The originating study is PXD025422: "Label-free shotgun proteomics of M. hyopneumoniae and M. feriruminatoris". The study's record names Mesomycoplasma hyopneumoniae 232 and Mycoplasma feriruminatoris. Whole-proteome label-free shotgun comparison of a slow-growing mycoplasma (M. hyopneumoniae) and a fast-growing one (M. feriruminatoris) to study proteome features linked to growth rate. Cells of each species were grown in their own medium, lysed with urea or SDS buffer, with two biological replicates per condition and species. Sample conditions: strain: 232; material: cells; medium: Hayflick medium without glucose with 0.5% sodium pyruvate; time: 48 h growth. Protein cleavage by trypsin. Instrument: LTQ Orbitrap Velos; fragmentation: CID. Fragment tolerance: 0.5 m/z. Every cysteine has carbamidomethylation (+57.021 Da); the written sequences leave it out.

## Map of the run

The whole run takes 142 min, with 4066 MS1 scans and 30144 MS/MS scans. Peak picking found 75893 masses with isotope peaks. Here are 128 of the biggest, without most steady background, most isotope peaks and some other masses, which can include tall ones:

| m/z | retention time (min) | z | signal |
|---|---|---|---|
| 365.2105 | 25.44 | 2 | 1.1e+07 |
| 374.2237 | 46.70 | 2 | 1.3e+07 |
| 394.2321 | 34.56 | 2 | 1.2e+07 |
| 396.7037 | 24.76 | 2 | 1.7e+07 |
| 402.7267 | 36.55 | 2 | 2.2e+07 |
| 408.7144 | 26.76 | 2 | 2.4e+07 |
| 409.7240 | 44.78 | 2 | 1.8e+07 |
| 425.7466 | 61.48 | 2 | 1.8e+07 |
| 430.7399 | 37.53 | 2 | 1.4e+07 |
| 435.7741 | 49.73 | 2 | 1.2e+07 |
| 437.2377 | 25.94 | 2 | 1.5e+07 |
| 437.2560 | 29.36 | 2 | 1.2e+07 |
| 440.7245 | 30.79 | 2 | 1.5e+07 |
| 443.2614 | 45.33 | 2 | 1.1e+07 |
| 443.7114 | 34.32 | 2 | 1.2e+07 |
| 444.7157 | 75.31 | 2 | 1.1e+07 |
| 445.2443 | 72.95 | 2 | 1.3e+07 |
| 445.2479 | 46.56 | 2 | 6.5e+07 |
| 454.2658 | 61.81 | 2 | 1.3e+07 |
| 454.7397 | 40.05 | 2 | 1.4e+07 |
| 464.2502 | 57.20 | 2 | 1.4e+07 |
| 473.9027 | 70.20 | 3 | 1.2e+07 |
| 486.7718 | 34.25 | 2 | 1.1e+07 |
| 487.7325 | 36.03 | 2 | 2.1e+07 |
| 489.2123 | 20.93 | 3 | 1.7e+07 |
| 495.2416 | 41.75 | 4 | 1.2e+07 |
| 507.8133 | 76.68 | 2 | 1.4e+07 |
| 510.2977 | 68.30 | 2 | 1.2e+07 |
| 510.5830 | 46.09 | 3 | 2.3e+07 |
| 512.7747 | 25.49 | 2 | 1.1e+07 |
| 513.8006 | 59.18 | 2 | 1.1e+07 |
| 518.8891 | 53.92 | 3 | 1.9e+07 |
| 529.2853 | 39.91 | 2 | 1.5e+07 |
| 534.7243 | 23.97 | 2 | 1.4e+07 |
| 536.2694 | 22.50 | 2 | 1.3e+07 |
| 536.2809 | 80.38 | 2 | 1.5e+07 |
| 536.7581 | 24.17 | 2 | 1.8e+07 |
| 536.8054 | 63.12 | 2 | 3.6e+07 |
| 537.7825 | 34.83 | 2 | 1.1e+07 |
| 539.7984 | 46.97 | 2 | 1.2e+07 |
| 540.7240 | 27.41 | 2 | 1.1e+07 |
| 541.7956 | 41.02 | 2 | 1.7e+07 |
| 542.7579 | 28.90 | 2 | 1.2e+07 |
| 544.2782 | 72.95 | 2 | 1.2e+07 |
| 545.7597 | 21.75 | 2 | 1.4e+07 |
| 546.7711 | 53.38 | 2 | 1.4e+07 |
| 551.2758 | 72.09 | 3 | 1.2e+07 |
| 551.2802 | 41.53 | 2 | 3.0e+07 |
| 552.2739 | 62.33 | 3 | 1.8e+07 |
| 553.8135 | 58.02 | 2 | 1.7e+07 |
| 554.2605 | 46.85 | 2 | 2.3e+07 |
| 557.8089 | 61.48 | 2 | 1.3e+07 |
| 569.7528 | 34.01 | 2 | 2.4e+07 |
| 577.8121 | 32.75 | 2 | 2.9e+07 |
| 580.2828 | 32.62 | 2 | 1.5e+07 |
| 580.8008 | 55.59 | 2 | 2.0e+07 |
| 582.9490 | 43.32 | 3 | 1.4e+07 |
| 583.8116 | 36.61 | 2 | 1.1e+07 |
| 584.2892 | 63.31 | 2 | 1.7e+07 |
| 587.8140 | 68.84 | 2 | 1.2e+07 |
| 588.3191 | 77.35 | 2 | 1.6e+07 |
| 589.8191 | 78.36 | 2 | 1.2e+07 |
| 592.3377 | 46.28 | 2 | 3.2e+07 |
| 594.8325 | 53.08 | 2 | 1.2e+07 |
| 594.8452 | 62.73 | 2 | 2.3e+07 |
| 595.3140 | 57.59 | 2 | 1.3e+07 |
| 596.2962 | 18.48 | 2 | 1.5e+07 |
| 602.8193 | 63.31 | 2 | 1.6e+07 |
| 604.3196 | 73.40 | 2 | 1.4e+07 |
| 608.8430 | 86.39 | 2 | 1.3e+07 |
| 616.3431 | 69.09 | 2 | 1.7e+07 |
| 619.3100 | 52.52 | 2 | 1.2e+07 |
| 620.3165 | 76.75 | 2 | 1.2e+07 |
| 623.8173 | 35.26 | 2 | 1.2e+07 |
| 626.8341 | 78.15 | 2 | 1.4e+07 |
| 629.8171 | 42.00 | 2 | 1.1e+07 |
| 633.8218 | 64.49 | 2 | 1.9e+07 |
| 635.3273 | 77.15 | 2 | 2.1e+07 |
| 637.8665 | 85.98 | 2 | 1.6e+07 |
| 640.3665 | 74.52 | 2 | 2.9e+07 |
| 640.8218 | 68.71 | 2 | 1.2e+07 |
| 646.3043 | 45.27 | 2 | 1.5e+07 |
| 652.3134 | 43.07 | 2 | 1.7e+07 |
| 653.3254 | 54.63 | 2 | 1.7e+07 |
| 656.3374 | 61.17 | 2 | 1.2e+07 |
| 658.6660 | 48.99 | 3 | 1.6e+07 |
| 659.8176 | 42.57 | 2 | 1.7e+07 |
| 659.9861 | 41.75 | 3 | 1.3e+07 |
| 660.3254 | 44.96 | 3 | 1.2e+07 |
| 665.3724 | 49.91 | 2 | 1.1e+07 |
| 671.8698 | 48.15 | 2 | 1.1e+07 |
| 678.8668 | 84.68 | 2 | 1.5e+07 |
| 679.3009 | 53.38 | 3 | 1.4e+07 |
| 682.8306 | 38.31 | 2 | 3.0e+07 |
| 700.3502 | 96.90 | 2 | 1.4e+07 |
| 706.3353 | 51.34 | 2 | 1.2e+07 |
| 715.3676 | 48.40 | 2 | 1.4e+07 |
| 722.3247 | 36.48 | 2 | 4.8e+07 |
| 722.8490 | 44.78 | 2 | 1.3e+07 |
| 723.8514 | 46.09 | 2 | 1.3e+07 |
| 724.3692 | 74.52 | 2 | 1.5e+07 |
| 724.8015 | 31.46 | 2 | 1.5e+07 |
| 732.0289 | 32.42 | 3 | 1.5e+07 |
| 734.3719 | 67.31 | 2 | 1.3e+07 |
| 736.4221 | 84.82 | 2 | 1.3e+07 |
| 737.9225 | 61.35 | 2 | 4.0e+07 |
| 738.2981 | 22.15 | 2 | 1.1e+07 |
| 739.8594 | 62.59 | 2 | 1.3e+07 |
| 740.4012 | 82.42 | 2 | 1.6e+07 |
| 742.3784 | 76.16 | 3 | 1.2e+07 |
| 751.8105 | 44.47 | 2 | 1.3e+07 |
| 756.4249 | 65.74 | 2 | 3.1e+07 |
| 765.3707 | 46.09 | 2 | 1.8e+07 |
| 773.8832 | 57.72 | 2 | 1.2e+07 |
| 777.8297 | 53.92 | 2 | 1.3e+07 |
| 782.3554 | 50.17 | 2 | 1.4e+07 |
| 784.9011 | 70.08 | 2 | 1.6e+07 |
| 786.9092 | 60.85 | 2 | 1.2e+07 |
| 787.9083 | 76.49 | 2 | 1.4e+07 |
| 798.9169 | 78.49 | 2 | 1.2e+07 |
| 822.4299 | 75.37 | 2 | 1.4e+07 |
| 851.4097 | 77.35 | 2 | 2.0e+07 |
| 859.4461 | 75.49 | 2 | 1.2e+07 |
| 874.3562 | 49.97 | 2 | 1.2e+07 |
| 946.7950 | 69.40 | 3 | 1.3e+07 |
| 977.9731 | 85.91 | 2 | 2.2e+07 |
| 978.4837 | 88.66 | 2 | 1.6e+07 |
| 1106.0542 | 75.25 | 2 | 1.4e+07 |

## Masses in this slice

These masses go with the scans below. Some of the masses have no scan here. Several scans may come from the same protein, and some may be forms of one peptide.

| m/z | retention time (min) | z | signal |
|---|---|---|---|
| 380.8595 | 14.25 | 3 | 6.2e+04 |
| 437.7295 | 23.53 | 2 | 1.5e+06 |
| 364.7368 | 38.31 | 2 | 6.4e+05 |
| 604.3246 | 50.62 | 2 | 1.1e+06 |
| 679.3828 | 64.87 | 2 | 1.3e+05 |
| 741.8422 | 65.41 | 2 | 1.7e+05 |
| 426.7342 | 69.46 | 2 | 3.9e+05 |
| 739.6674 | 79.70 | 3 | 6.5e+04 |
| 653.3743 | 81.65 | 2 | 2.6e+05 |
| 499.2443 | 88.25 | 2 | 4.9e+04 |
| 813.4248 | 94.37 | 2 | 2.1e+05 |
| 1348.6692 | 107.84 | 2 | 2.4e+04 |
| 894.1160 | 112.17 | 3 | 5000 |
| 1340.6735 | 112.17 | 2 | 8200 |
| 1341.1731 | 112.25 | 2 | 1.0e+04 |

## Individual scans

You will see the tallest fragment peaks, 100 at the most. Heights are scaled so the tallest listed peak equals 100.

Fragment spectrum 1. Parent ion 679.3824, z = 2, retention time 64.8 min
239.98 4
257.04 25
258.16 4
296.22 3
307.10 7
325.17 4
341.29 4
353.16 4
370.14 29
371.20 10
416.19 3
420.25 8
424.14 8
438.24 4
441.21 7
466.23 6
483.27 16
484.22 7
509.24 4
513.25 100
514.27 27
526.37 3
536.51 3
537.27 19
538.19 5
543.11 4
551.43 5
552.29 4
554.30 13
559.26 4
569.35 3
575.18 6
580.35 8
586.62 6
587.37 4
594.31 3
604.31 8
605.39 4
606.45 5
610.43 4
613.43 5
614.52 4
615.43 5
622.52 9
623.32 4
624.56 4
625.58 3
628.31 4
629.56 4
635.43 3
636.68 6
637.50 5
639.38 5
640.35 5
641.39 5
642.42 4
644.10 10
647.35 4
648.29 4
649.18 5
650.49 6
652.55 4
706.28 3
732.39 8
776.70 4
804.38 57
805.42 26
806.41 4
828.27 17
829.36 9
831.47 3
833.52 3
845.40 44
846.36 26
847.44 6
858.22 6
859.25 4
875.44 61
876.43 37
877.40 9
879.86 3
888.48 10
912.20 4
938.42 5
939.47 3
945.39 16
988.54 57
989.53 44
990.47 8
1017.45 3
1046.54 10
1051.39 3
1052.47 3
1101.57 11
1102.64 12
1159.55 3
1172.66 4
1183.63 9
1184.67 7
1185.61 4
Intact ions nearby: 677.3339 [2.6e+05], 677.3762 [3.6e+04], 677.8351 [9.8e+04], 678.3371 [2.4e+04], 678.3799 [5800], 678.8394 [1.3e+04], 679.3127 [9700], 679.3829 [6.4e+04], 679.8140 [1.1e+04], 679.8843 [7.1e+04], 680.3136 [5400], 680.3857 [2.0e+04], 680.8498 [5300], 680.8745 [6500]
Best hit: NAAIIAQYPQIR
Match confidence: probable, 95%
Source protein: Cytidylate kinase (cmk, Q601X7, Mesomycoplasma hyopneumoniae)
Annotation:
239.98	b3-NH3
257.04	b3
353.16	b4-NH3
370.14	b4
371.20	b4 isotope
416.19	y3
466.23	b5-NH3
483.27	b5
484.22	b5 isotope
513.25	y4
514.27	y4 isotope
537.27	b6-NH3
538.19	b6-NH3 isotope
554.30	b6
622.52	y11^2
804.38	y6
805.42	y6 isotope
845.40	b8
846.36	b8 isotope
875.44	y7
876.43	y7 isotope
988.54	y8
989.53	y8 isotope
1052.47	b10-H2O
1101.57	y9
1172.66	y10
1183.63	b11
1184.67	b11 isotope

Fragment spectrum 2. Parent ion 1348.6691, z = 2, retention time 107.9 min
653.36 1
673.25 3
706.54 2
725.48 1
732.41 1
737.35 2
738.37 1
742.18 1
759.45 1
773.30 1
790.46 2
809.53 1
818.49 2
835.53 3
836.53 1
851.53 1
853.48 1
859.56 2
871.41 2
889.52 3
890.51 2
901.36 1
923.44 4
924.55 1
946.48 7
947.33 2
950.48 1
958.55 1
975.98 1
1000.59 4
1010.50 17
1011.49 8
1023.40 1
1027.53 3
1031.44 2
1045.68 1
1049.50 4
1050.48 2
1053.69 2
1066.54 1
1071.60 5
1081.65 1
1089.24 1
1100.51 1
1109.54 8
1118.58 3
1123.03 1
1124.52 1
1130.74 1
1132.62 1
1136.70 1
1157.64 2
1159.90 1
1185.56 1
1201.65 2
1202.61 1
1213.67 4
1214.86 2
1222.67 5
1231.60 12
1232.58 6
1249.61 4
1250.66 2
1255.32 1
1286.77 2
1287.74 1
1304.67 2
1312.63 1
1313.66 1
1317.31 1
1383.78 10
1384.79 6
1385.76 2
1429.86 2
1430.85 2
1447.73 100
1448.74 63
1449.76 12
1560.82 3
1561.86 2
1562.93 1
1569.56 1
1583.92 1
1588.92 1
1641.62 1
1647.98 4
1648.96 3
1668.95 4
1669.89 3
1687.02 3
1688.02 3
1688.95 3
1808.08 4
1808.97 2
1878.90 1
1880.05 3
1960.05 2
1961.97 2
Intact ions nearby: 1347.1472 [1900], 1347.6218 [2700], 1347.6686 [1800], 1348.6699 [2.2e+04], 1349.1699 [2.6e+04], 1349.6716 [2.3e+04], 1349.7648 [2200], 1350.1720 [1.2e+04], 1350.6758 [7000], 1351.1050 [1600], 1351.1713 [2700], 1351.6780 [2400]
Best hit: VVELTEFACSIPQLVSGETQM(+15.99)VSR
Match confidence: probable, 90%
Source protein: methylmalonate-semialdehyde dehydrogenase (CoA acylating) (mmsA, Q601P8, Mesomycoplasma hyopneumoniae)
Annotation:
737.35	y6
738.37	y6 isotope
889.52	b8
890.51	b8 isotope
923.44	y8
924.55	y8 isotope
1010.50	y9
1011.49	y9 isotope
1049.50	b9
1050.48	b9 isotope
1109.54	y10
1118.58	b10-H2O
1222.67	y11
1231.60	b11-H2O
1249.61	b11
1250.66	b11 isotope
1429.86	y13-H2O
1430.85	y13-H2O isotope
1447.73	y13
1448.74	y13 isotope
1560.82	y14
1561.86	y14 isotope
1647.98	y15
1648.96	y15 isotope
1668.95	b15-H2O
1687.02	b15
1688.02	b15 isotope
1960.05	b18

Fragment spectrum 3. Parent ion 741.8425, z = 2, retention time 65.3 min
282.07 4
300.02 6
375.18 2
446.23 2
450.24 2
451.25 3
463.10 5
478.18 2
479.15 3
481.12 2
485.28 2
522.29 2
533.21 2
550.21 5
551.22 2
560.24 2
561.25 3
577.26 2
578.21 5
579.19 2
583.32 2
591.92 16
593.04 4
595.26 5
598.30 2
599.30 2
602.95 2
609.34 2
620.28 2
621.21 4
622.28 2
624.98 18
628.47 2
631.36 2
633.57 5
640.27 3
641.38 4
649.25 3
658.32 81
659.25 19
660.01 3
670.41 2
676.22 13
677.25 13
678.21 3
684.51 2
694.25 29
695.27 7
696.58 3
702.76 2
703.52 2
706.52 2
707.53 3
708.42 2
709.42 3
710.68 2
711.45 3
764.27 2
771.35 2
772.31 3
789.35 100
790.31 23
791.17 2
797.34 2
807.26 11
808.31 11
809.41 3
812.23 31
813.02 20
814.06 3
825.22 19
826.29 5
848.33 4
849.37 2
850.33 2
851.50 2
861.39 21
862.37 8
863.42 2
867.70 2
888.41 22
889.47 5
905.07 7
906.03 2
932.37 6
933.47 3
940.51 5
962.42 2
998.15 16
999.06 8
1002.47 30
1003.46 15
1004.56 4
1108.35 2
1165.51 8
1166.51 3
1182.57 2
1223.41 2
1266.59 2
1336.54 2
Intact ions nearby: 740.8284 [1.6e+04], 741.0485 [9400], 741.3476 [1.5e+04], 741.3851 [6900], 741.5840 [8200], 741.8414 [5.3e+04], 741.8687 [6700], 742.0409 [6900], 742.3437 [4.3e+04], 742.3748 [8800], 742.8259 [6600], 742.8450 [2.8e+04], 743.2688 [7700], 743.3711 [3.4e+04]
Best hit: DTTYNVMPDADLK
Match confidence: confident, 99%
Source protein: Cytidylate kinase (cmk, Q601X7, Mesomycoplasma hyopneumoniae)
Annotation:
300.02	b3-H2O
375.18	y3
446.23	y4
463.10	b4-H2O
481.12	b4
561.25	y5
577.26	b5-H2O
578.21	b5-NH3
579.19	b5-NH3 isotope
595.26	b5
624.98	y11-H2O^2
640.27	y6-H2O
658.32	y6
659.25	y6 isotope
676.22	b6-H2O
677.25	b6-NH3
678.21	b6-NH3 isotope
694.25	b6
695.27	b6 isotope
771.35	y7-H2O
772.31	y7-NH3
789.35	y7
790.31	y7 isotope
807.26	b7-H2O
808.31	b7-NH3
809.41	b7-NH3 isotope
825.22	b7
826.29	b7 isotope
888.41	y8
889.47	y8 isotope
1002.47	y9
1003.46	y9 isotope
1108.35	b10
1165.51	y10
1166.51	y10 isotope
1223.41	b11
1266.59	y11
1336.54	b12

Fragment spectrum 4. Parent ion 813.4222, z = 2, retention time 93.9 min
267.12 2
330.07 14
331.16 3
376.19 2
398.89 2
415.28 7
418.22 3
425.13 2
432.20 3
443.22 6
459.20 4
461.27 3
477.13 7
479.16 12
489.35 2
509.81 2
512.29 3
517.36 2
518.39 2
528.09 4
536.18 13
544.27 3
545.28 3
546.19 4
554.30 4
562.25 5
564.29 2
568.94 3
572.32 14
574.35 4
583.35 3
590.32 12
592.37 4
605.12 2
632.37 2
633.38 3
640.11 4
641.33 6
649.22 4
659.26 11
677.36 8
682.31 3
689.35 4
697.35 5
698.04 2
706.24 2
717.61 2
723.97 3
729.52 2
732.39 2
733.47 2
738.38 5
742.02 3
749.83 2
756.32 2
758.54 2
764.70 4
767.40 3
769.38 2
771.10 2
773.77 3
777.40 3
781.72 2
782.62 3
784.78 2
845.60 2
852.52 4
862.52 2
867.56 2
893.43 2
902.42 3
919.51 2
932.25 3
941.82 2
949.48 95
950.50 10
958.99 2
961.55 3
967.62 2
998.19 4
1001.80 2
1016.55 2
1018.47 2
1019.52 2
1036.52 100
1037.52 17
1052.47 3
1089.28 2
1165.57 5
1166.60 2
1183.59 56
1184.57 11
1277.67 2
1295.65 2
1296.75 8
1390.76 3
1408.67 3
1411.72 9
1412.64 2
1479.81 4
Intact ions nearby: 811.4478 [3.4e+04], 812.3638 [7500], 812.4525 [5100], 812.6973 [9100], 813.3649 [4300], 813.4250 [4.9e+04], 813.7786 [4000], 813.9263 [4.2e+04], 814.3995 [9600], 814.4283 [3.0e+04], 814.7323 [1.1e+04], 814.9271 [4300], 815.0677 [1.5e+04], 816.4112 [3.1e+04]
Best hit: TLDIFSPYDGSVLAK
Match confidence: confident, 99%
Source protein: methylmalonate-semialdehyde dehydrogenase (CoA acylating) (mmsA, Q601P8, Mesomycoplasma hyopneumoniae)
Annotation:
330.07	b3
415.28	a4
443.22	b4
517.36	y5
562.25	a5
572.32	b5-H2O
574.35	y6
590.32	b5
592.37	y11^2
659.26	b6-H2O
677.36	b6
689.35	y7
756.32	b7-H2O
852.52	y8
949.48	y9
950.50	y9 isotope
1019.52	y10-NH3
1036.52	y10
1037.52	y10 isotope
1052.47	b9
1165.57	y11-H2O
1183.59	y11
1184.57	y11 isotope
1277.67	b12-H2O
1295.65	b12
1296.75	y12
1390.76	b13-H2O
1408.67	b13
1411.72	y13
1412.64	y13 isotope
1479.81	b14

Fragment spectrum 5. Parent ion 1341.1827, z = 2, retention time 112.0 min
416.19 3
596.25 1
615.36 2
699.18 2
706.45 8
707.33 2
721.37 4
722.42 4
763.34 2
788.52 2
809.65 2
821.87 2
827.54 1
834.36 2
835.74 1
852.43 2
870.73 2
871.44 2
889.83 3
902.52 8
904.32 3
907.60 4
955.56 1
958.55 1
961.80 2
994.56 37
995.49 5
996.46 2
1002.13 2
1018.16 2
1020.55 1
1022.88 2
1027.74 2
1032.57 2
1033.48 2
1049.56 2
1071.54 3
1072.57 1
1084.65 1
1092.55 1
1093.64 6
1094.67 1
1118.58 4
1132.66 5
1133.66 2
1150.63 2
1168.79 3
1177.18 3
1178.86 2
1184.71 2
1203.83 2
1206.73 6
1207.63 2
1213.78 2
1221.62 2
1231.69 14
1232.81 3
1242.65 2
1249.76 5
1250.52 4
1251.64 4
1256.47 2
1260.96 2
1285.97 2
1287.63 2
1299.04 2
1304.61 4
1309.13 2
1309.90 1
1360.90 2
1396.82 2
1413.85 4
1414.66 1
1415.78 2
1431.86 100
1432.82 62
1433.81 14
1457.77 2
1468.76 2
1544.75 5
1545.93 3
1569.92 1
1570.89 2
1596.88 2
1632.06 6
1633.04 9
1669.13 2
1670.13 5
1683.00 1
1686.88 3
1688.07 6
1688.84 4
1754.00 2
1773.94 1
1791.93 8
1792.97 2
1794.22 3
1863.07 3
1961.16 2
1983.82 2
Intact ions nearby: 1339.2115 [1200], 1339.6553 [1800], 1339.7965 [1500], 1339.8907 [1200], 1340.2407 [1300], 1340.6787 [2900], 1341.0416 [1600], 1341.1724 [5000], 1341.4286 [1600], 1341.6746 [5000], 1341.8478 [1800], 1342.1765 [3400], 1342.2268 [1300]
Best hit: VVELTEFACSIPQLVSGETQMVSR with an M+1 precursor
Match confidence: probable, 90%
Source protein: methylmalonate-semialdehyde dehydrogenase (CoA acylating) (mmsA, Q601P8, Mesomycoplasma hyopneumoniae)
Annotation:
721.37	y6
871.44	b8-H2O
907.60	y8
994.56	y9
995.49	y9 isotope
1049.56	b9
1093.64	y10
1094.67	y10 isotope
1118.58	b10-H2O
1177.18	y21^2
1206.73	y11
1207.63	y11 isotope
1231.69	b11-H2O
1232.81	b11-H2O isotope
1249.76	b11
1413.85	y13-H2O
1414.66	y13-H2O isotope
1431.86	y13
1432.82	y13 isotope
1457.77	b13-NH3
1632.06	y15
1686.88	b15
1791.93	y16
1792.97	y16 isotope
1863.07	y17

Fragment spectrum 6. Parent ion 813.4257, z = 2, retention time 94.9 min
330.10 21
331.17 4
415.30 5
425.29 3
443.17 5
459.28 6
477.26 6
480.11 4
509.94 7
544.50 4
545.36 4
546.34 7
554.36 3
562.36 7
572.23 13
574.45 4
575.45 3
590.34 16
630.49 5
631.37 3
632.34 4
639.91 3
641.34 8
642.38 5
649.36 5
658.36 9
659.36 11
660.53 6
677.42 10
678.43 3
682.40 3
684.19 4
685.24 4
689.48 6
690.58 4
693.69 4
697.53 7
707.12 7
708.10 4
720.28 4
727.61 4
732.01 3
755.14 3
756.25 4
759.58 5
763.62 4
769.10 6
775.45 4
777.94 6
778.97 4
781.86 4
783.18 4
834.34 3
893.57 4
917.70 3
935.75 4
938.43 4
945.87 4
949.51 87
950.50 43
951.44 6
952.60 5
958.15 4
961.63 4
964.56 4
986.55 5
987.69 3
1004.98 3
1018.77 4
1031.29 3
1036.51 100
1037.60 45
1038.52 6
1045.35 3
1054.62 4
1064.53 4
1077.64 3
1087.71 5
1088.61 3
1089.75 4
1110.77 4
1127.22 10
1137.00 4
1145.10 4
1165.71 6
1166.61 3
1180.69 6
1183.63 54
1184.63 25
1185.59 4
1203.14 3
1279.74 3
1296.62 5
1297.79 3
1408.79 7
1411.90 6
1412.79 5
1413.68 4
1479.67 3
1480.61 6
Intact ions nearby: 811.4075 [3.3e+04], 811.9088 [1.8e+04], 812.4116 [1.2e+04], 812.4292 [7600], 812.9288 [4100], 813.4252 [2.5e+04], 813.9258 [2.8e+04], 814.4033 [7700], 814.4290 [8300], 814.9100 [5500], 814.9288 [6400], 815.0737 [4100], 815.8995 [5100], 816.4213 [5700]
Same precursor as scan 4. The peaks in common include that scan's b13, b14, y6, y7, y9, y10, y11 and y12.
Best hit: TLDIFSPYDGSVLAK
Match confidence: confident, 99%
Source protein: methylmalonate-semialdehyde dehydrogenase (CoA acylating) (mmsA, Q601P8, Mesomycoplasma hyopneumoniae)
Annotation:
330.10	b3
415.30	a4
425.29	b4-H2O
443.17	b4
562.36	a5
572.23	b5-H2O
574.45	y6
590.34	b5
659.36	b6-H2O
660.53	b6-H2O isotope
677.42	b6
678.43	b6 isotope
689.48	y7
949.51	y9
950.50	y9 isotope
1036.51	y10
1037.60	y10 isotope
1165.71	y11-H2O
1183.63	y11
1184.63	y11 isotope
1296.62	y12
1297.79	y12 isotope
1408.79	b13
1479.67	b14

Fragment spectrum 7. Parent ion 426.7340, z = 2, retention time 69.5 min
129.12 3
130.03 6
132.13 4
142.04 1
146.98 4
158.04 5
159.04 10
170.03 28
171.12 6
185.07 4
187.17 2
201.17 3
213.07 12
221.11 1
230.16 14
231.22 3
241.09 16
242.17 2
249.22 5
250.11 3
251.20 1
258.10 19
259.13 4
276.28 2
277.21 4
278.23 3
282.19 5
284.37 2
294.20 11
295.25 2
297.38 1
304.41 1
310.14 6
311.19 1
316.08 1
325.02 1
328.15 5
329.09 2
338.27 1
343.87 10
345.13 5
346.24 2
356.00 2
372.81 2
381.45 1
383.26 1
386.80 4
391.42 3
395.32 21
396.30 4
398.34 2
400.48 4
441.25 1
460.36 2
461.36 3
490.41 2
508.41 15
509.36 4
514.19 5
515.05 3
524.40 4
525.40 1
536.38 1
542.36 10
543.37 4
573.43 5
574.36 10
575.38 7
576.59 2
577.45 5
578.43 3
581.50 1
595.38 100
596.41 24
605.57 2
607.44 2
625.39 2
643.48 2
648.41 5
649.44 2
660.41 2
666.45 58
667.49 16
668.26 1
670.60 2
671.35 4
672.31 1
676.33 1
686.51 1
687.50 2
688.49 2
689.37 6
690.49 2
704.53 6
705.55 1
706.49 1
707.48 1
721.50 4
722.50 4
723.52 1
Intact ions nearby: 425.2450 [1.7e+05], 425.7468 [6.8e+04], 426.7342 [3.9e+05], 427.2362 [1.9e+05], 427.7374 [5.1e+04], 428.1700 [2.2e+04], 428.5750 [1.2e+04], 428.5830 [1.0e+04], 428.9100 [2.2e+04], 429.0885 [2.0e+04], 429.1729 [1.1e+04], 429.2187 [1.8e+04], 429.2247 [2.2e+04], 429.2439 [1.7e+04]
Best hit: WASLTFK
Match confidence: confident, 99%
Source protein: methylmalonate-semialdehyde dehydrogenase (CoA acylating) (mmsA, Q601P8, Mesomycoplasma hyopneumoniae)
Annotation:
129.12	y1-H2O
230.16	a2
258.10	b2
277.21	y2-NH3
294.20	y2
345.13	b3
395.32	y3
396.30	y3 isotope
490.41	y4-H2O
508.41	y4
509.36	y4 isotope
577.45	y5-H2O
595.38	y5
596.41	y5 isotope
648.41	y6-H2O
666.45	y6
667.49	y6 isotope

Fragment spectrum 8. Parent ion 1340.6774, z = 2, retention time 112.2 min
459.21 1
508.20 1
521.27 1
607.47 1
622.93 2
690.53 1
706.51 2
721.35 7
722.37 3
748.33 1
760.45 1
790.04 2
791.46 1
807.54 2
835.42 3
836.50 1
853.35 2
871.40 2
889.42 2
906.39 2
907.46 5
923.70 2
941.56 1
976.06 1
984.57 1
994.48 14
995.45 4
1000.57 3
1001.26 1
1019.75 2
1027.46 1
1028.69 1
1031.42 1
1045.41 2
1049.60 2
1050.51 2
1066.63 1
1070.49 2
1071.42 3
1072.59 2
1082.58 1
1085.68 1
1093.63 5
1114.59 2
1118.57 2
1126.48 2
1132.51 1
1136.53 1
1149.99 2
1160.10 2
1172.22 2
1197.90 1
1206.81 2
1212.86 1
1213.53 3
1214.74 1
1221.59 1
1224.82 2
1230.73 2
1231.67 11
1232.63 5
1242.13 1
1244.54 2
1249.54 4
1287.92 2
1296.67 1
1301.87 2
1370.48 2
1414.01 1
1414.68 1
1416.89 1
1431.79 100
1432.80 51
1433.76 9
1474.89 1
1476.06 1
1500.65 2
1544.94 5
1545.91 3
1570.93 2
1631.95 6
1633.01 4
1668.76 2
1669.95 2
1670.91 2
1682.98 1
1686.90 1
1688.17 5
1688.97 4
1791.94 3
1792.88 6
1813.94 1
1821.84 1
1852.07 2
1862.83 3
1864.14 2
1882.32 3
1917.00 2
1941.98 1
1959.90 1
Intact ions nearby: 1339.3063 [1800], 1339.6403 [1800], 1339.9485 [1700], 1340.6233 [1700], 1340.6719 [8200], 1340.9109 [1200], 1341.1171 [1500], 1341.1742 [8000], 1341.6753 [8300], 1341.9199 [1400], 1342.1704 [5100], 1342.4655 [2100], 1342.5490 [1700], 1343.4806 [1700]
Against scan 2, the neutral mass is about 15.98 Da lighter. Recurring here: scan 2's b11. Moved by the same mass: scan 2's y6 to 721.35, y8 to 907.46, y9 to 994.48, y10 to 1093.63, y13 to 1431.79.
Best hit: VVELTEFACSIPQLVSGETQMVSR
Match confidence: probable, 90%
Source protein: methylmalonate-semialdehyde dehydrogenase (CoA acylating) (mmsA, Q601P8, Mesomycoplasma hyopneumoniae)
Annotation:
721.35	y6
722.37	y6 isotope
907.46	y8
994.48	y9
995.45	y9 isotope
1093.63	y10
1118.57	b10-H2O
1231.67	b11-H2O
1232.63	b11-H2O isotope
1249.54	b11
1431.79	y13
1432.80	y13 isotope
1544.94	y14
1545.91	y14 isotope
1631.95	y15
1633.01	y15 isotope
1791.94	y16
1862.83	y17

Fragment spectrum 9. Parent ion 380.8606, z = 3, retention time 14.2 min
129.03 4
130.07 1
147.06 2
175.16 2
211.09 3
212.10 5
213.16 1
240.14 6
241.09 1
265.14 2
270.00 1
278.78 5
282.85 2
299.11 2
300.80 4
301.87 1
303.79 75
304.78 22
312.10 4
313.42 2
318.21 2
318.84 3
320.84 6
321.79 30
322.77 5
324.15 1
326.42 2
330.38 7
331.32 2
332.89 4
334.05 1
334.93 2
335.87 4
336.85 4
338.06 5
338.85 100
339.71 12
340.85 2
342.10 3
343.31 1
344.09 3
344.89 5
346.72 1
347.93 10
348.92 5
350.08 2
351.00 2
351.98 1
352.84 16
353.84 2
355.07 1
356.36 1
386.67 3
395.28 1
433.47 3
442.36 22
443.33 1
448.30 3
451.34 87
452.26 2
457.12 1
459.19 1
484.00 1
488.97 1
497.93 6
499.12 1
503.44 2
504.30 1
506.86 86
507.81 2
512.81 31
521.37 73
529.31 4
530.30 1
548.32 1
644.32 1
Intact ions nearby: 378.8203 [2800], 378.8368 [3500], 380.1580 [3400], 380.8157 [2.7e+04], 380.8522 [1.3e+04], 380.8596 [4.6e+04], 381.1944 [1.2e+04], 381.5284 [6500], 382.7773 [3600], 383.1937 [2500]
Best hit: unknown

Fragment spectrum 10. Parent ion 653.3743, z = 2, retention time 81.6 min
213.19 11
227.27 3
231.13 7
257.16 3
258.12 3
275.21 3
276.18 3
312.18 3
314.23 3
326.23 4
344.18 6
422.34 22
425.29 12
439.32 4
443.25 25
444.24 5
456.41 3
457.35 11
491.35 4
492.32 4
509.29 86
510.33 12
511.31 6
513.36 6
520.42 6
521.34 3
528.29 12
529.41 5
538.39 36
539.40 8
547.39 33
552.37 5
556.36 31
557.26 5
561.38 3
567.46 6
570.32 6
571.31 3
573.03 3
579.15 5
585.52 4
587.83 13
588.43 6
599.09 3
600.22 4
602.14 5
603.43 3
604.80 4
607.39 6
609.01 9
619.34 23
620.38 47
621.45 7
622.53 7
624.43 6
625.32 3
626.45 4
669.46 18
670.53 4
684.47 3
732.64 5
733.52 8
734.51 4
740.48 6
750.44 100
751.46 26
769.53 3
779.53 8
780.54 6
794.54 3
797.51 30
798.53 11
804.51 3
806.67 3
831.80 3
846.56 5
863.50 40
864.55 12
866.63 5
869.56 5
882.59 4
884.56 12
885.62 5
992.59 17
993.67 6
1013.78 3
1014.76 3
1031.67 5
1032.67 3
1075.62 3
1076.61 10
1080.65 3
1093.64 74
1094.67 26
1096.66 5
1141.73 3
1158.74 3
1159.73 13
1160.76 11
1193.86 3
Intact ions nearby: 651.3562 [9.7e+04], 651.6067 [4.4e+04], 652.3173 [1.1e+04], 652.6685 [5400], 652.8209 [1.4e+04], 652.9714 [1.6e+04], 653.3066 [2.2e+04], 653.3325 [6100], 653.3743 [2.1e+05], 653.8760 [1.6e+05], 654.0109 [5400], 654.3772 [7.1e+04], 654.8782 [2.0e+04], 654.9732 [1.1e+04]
Best hit: IVTEILQSFQK
Match confidence: confident, 99%
Source protein: Cytidylate kinase (cmk, Q601X7, Mesomycoplasma hyopneumoniae)
Annotation:
213.19	b2
257.16	y2-H2O
275.21	y2
314.23	b3
422.34	y3
425.29	b4-H2O
443.25	b4
444.24	b4 isotope
491.35	y4-H2O
492.32	y4-NH3
509.29	y4
510.33	y4 isotope
538.39	b5-H2O
539.40	b5-H2O isotope
547.39	y9^2
556.36	b5
557.26	b5 isotope
587.83	y10-H2O^2
619.34	y5-H2O
620.38	y5-NH3
621.45	y5-NH3 isotope
669.46	b6
670.53	b6 isotope
750.44	y6
751.46	y6 isotope
769.53	a7
779.53	b7-H2O
797.51	b7
798.53	b7 isotope
863.50	y7
864.55	y7 isotope
884.56	b8
885.62	b8 isotope
992.59	y8
993.67	y8 isotope
1031.67	b9
1032.67	b9 isotope
1075.62	y9-H2O
1076.61	y9-NH3
1093.64	y9
1094.67	y9 isotope
1141.73	b10-H2O
1159.73	b10
1160.76	b10 isotope

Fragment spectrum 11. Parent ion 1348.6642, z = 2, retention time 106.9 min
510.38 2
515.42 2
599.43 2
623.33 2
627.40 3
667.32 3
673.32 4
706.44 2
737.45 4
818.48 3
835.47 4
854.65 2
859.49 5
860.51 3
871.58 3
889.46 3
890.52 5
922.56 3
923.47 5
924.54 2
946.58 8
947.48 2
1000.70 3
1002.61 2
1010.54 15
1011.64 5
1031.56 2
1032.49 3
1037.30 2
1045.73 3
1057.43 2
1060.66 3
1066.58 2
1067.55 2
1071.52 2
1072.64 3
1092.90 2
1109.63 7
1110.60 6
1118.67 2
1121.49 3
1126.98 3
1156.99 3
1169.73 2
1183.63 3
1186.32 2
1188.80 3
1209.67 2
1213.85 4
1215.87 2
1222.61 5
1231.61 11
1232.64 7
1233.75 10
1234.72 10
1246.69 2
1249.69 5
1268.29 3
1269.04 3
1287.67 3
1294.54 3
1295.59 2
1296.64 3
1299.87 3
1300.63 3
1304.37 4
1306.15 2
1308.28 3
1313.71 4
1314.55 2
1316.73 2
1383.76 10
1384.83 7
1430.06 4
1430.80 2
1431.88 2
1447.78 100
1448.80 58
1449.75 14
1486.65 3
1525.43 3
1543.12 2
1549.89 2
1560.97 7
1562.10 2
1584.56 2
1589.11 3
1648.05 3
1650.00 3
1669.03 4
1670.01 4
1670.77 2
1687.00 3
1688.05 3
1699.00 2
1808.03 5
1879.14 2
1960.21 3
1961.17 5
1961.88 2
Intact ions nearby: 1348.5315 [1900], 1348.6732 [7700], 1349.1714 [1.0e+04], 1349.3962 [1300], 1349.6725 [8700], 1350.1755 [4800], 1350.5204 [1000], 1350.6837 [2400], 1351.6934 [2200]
Same precursor as scan 2. Recurring here: that scan's y6, y8, y9, y10, y11, y13, y14 and y15.
Best hit: VVELTEFACSIPQLVSGETQM(+15.99)VSR
Match confidence: probable, 90%
Source protein: methylmalonate-semialdehyde dehydrogenase (CoA acylating) (mmsA, Q601P8, Mesomycoplasma hyopneumoniae)
Annotation:
737.45	y6
818.48	b7
871.58	b8-H2O
889.46	b8
923.47	y8
924.54	y8 isotope
1010.54	y9
1011.64	y9 isotope
1031.56	b9-H2O
1109.63	y10
1110.60	y10 isotope
1118.67	b10-H2O
1222.61	y11
1231.61	b11-H2O
1232.64	b11-H2O isotope
1249.69	b11
1430.80	y13-NH3
1431.88	y13-NH3 isotope
1447.78	y13
1448.80	y13 isotope
1560.97	y14
1562.10	y14 isotope
1648.05	y15
1669.03	b15-H2O
1670.01	b15-NH3
1687.00	b15
1688.05	b15 isotope
1808.03	y16

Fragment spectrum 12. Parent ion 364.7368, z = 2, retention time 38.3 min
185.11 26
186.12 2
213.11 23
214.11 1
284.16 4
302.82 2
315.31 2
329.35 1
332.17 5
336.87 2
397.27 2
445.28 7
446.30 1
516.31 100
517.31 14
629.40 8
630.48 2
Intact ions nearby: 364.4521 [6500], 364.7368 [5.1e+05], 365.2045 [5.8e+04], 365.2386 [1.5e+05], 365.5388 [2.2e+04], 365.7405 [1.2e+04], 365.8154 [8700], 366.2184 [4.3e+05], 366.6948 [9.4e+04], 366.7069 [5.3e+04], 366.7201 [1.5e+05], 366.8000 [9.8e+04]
Best hit: VLALGGAK
Match confidence: confident, 99%
Source protein: methylmalonate-semialdehyde dehydrogenase (CoA acylating) (mmsA, Q601P8, Mesomycoplasma hyopneumoniae)
Annotation:
185.11	a2
213.11	b2
284.16	b3
332.17	y4
397.27	b4
445.28	y5
446.30	y5 isotope
516.31	y6
517.31	y6 isotope
629.40	y7
630.48	y7 isotope

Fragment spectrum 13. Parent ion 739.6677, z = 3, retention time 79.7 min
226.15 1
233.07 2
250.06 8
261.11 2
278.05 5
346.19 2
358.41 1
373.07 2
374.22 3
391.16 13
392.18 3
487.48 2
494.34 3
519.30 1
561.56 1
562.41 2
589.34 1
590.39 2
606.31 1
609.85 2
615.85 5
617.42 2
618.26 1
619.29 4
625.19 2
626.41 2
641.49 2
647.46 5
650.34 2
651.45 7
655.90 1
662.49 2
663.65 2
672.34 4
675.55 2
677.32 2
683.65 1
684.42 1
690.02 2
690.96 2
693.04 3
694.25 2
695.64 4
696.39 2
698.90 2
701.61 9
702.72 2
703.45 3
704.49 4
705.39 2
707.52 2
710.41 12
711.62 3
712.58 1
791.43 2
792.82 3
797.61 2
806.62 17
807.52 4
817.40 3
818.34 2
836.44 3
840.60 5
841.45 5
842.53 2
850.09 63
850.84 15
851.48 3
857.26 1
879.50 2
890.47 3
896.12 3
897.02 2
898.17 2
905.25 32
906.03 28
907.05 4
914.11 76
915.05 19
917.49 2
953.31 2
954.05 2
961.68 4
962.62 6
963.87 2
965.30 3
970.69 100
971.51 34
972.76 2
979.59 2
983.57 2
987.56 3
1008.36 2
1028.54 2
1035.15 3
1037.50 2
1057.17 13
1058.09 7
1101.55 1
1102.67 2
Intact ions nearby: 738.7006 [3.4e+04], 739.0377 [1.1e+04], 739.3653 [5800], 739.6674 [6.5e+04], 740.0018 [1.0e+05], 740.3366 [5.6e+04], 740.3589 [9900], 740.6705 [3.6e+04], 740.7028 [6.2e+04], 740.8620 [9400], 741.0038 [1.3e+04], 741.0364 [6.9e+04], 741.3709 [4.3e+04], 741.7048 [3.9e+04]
Best hit: NYIQSFYANEFHSEENPK
Match confidence: confident, 99%
Source protein: methylmalonate-semialdehyde dehydrogenase (CoA acylating) (mmsA, Q601P8, Mesomycoplasma hyopneumoniae)
Annotation:
250.06	a2
278.05	b2
374.22	b3-NH3
391.16	b3
392.18	b3 isotope
651.45	y11^2
701.61	y17^3
703.45	y6
806.62	y13^2
850.09	y14^2
914.11	y15^2
970.69	y16^2

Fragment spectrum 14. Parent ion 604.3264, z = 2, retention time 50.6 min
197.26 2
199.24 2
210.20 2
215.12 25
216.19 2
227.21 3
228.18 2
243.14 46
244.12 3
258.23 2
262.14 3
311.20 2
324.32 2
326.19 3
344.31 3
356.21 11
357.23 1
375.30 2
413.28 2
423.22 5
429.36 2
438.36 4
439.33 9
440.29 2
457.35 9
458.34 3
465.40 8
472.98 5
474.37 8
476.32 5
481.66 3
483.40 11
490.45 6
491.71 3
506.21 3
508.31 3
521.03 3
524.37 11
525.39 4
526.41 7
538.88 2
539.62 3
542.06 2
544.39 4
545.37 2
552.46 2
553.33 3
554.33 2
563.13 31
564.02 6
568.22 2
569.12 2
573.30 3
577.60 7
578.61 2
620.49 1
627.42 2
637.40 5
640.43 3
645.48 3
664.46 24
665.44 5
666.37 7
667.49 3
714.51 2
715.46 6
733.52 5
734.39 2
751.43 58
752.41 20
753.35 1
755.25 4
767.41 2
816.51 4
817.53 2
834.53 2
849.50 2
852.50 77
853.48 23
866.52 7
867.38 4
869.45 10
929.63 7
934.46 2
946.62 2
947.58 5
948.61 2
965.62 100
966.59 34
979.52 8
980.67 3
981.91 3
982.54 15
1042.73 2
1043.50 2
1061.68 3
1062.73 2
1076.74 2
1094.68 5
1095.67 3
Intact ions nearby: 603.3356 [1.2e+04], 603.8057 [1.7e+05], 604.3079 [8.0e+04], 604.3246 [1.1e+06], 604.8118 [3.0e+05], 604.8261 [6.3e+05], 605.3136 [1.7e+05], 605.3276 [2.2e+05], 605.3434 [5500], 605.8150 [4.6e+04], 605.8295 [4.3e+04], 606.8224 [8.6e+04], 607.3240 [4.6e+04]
Best hit: LEITSTSTLDK
Match confidence: confident, 99%
Source protein: methylmalonate-semialdehyde dehydrogenase (CoA acylating) (mmsA, Q601P8, Mesomycoplasma hyopneumoniae)
Annotation:
215.12	a2
243.14	b2
262.14	y2
356.21	b3
375.30	y3
439.33	b4-H2O
440.29	b4-H2O isotope
457.35	b4
474.37	y9-H2O^2
476.32	y4
483.40	y9^2
526.41	b5-H2O
544.39	b5
645.48	b6
664.46	y6
665.44	y6 isotope
733.52	y7-H2O
751.43	y7
752.41	y7 isotope
834.53	y8-H2O
852.50	y8
853.48	y8 isotope
946.62	b9
947.58	y9-H2O
965.62	y9
966.59	y9 isotope
1043.50	b10-H2O
1061.68	b10
1062.73	b10 isotope
1094.68	y10
1095.67	y10 isotope

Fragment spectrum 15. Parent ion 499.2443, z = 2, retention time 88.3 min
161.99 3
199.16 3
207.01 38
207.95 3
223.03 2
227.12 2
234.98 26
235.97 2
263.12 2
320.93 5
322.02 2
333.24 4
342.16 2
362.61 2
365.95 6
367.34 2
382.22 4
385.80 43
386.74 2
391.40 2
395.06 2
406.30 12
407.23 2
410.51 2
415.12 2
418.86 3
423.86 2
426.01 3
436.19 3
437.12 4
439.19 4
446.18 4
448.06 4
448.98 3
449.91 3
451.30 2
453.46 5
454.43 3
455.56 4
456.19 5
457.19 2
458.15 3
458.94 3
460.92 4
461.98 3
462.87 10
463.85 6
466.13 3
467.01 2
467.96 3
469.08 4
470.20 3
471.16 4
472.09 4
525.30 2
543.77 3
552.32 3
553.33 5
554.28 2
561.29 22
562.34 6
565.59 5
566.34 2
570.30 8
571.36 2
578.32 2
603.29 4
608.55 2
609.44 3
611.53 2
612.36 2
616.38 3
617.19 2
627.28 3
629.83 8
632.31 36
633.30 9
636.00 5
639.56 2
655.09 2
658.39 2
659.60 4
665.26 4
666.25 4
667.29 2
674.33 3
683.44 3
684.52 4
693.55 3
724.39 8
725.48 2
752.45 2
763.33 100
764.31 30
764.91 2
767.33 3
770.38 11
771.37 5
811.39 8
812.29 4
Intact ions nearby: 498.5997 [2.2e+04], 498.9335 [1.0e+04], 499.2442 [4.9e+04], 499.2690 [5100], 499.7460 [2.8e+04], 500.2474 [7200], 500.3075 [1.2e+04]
Best hit: SFMADLWK
Match confidence: confident, 99%
Source protein: methylmalonate-semialdehyde dehydrogenase (CoA acylating) (mmsA, Q601P8, Mesomycoplasma hyopneumoniae)
Annotation:
207.01	a2
234.98	b2
333.24	y2
437.12	b4
446.18	y3
561.29	y4
562.34	y4 isotope
632.31	y5
633.30	y5 isotope
665.26	b6
763.33	y6
764.31	y6 isotope

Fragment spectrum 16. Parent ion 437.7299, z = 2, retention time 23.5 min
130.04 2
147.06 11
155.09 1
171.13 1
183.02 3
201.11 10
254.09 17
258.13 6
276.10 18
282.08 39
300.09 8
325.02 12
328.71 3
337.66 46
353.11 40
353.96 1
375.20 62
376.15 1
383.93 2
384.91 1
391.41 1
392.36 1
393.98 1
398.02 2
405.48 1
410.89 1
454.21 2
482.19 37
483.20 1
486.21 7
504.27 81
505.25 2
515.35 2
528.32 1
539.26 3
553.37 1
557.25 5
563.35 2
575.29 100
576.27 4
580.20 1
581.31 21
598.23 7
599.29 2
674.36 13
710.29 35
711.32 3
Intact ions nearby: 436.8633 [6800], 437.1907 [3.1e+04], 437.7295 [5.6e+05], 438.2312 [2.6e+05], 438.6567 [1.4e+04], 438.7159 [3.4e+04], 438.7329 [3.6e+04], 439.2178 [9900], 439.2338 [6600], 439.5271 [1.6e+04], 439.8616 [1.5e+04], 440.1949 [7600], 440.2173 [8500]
Best hit: EAVAEVEK
Match confidence: confident, 99%
Source protein: methylmalonate-semialdehyde dehydrogenase (CoA acylating) (mmsA, Q601P8, Mesomycoplasma hyopneumoniae)
Annotation:
130.04	y1-NH3
147.06	y1
183.02	b2-H2O
201.11	b2
258.13	y2-H2O
276.10	y2
282.08	b3-H2O
300.09	b3
328.71	y6-H2O^2
337.66	y6^2
353.11	b4-H2O
353.96	b4-H2O isotope
375.20	y3
376.15	y3 isotope
482.19	b5-H2O
483.20	b5-H2O isotope
486.21	y4-H2O
504.27	y4
505.25	y4 isotope
557.25	y5-H2O
575.29	y5
576.27	y5 isotope
581.31	b6-H2O
674.36	y6
710.29	b7-H2O

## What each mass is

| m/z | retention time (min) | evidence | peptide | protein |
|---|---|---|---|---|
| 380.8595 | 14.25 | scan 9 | unknown | - |
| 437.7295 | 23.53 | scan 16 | EAVAEVEK | mmsA |
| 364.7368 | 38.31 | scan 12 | VLALGGAK | mmsA |
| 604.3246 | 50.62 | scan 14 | LEITSTSTLDK | mmsA |
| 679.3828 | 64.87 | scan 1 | NAAIIAQYPQIR | cmk |
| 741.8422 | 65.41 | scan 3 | DTTYNVMPDADLK | cmk |
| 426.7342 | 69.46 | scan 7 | WASLTFK | mmsA |
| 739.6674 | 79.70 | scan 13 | NYIQSFYANEFHSEENPK | mmsA |
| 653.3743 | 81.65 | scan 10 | IVTEILQSFQK | cmk |
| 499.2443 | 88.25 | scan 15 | SFMADLWK | mmsA |
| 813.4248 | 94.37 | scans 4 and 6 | TLDIFSPYDGSVLAK | mmsA |
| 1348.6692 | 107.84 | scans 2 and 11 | VVELTEFACSIPQLVSGETQM(+15.99)VSR | mmsA |
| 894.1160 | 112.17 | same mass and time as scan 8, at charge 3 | VVELTEFACSIPQLVSGETQMVSR | mmsA |
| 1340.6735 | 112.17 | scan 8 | VVELTEFACSIPQLVSGETQMVSR | mmsA |
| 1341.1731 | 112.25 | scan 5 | VVELTEFACSIPQLVSGETQMVSR with an M+1 precursor | mmsA |

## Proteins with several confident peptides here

- Scans 1, 3 and 10: 3 peptides of Cytidylate kinase (cmk, Q601X7, Mesomycoplasma hyopneumoniae). These scans cover residues 96-107, 109-119 and 130-142 of its 229 residues.
- Scans 2, 4, 5, 6, 7, 8, 11, 12, 13, 14, 15 and 16: 8 peptides of methylmalonate-semialdehyde dehydrogenase (CoA acylating) (mmsA, Q601P8, Mesomycoplasma hyopneumoniae). These scans cover residues 6-49, 61-67, 101-132, 186-193 and 247-254 of its 489 residues.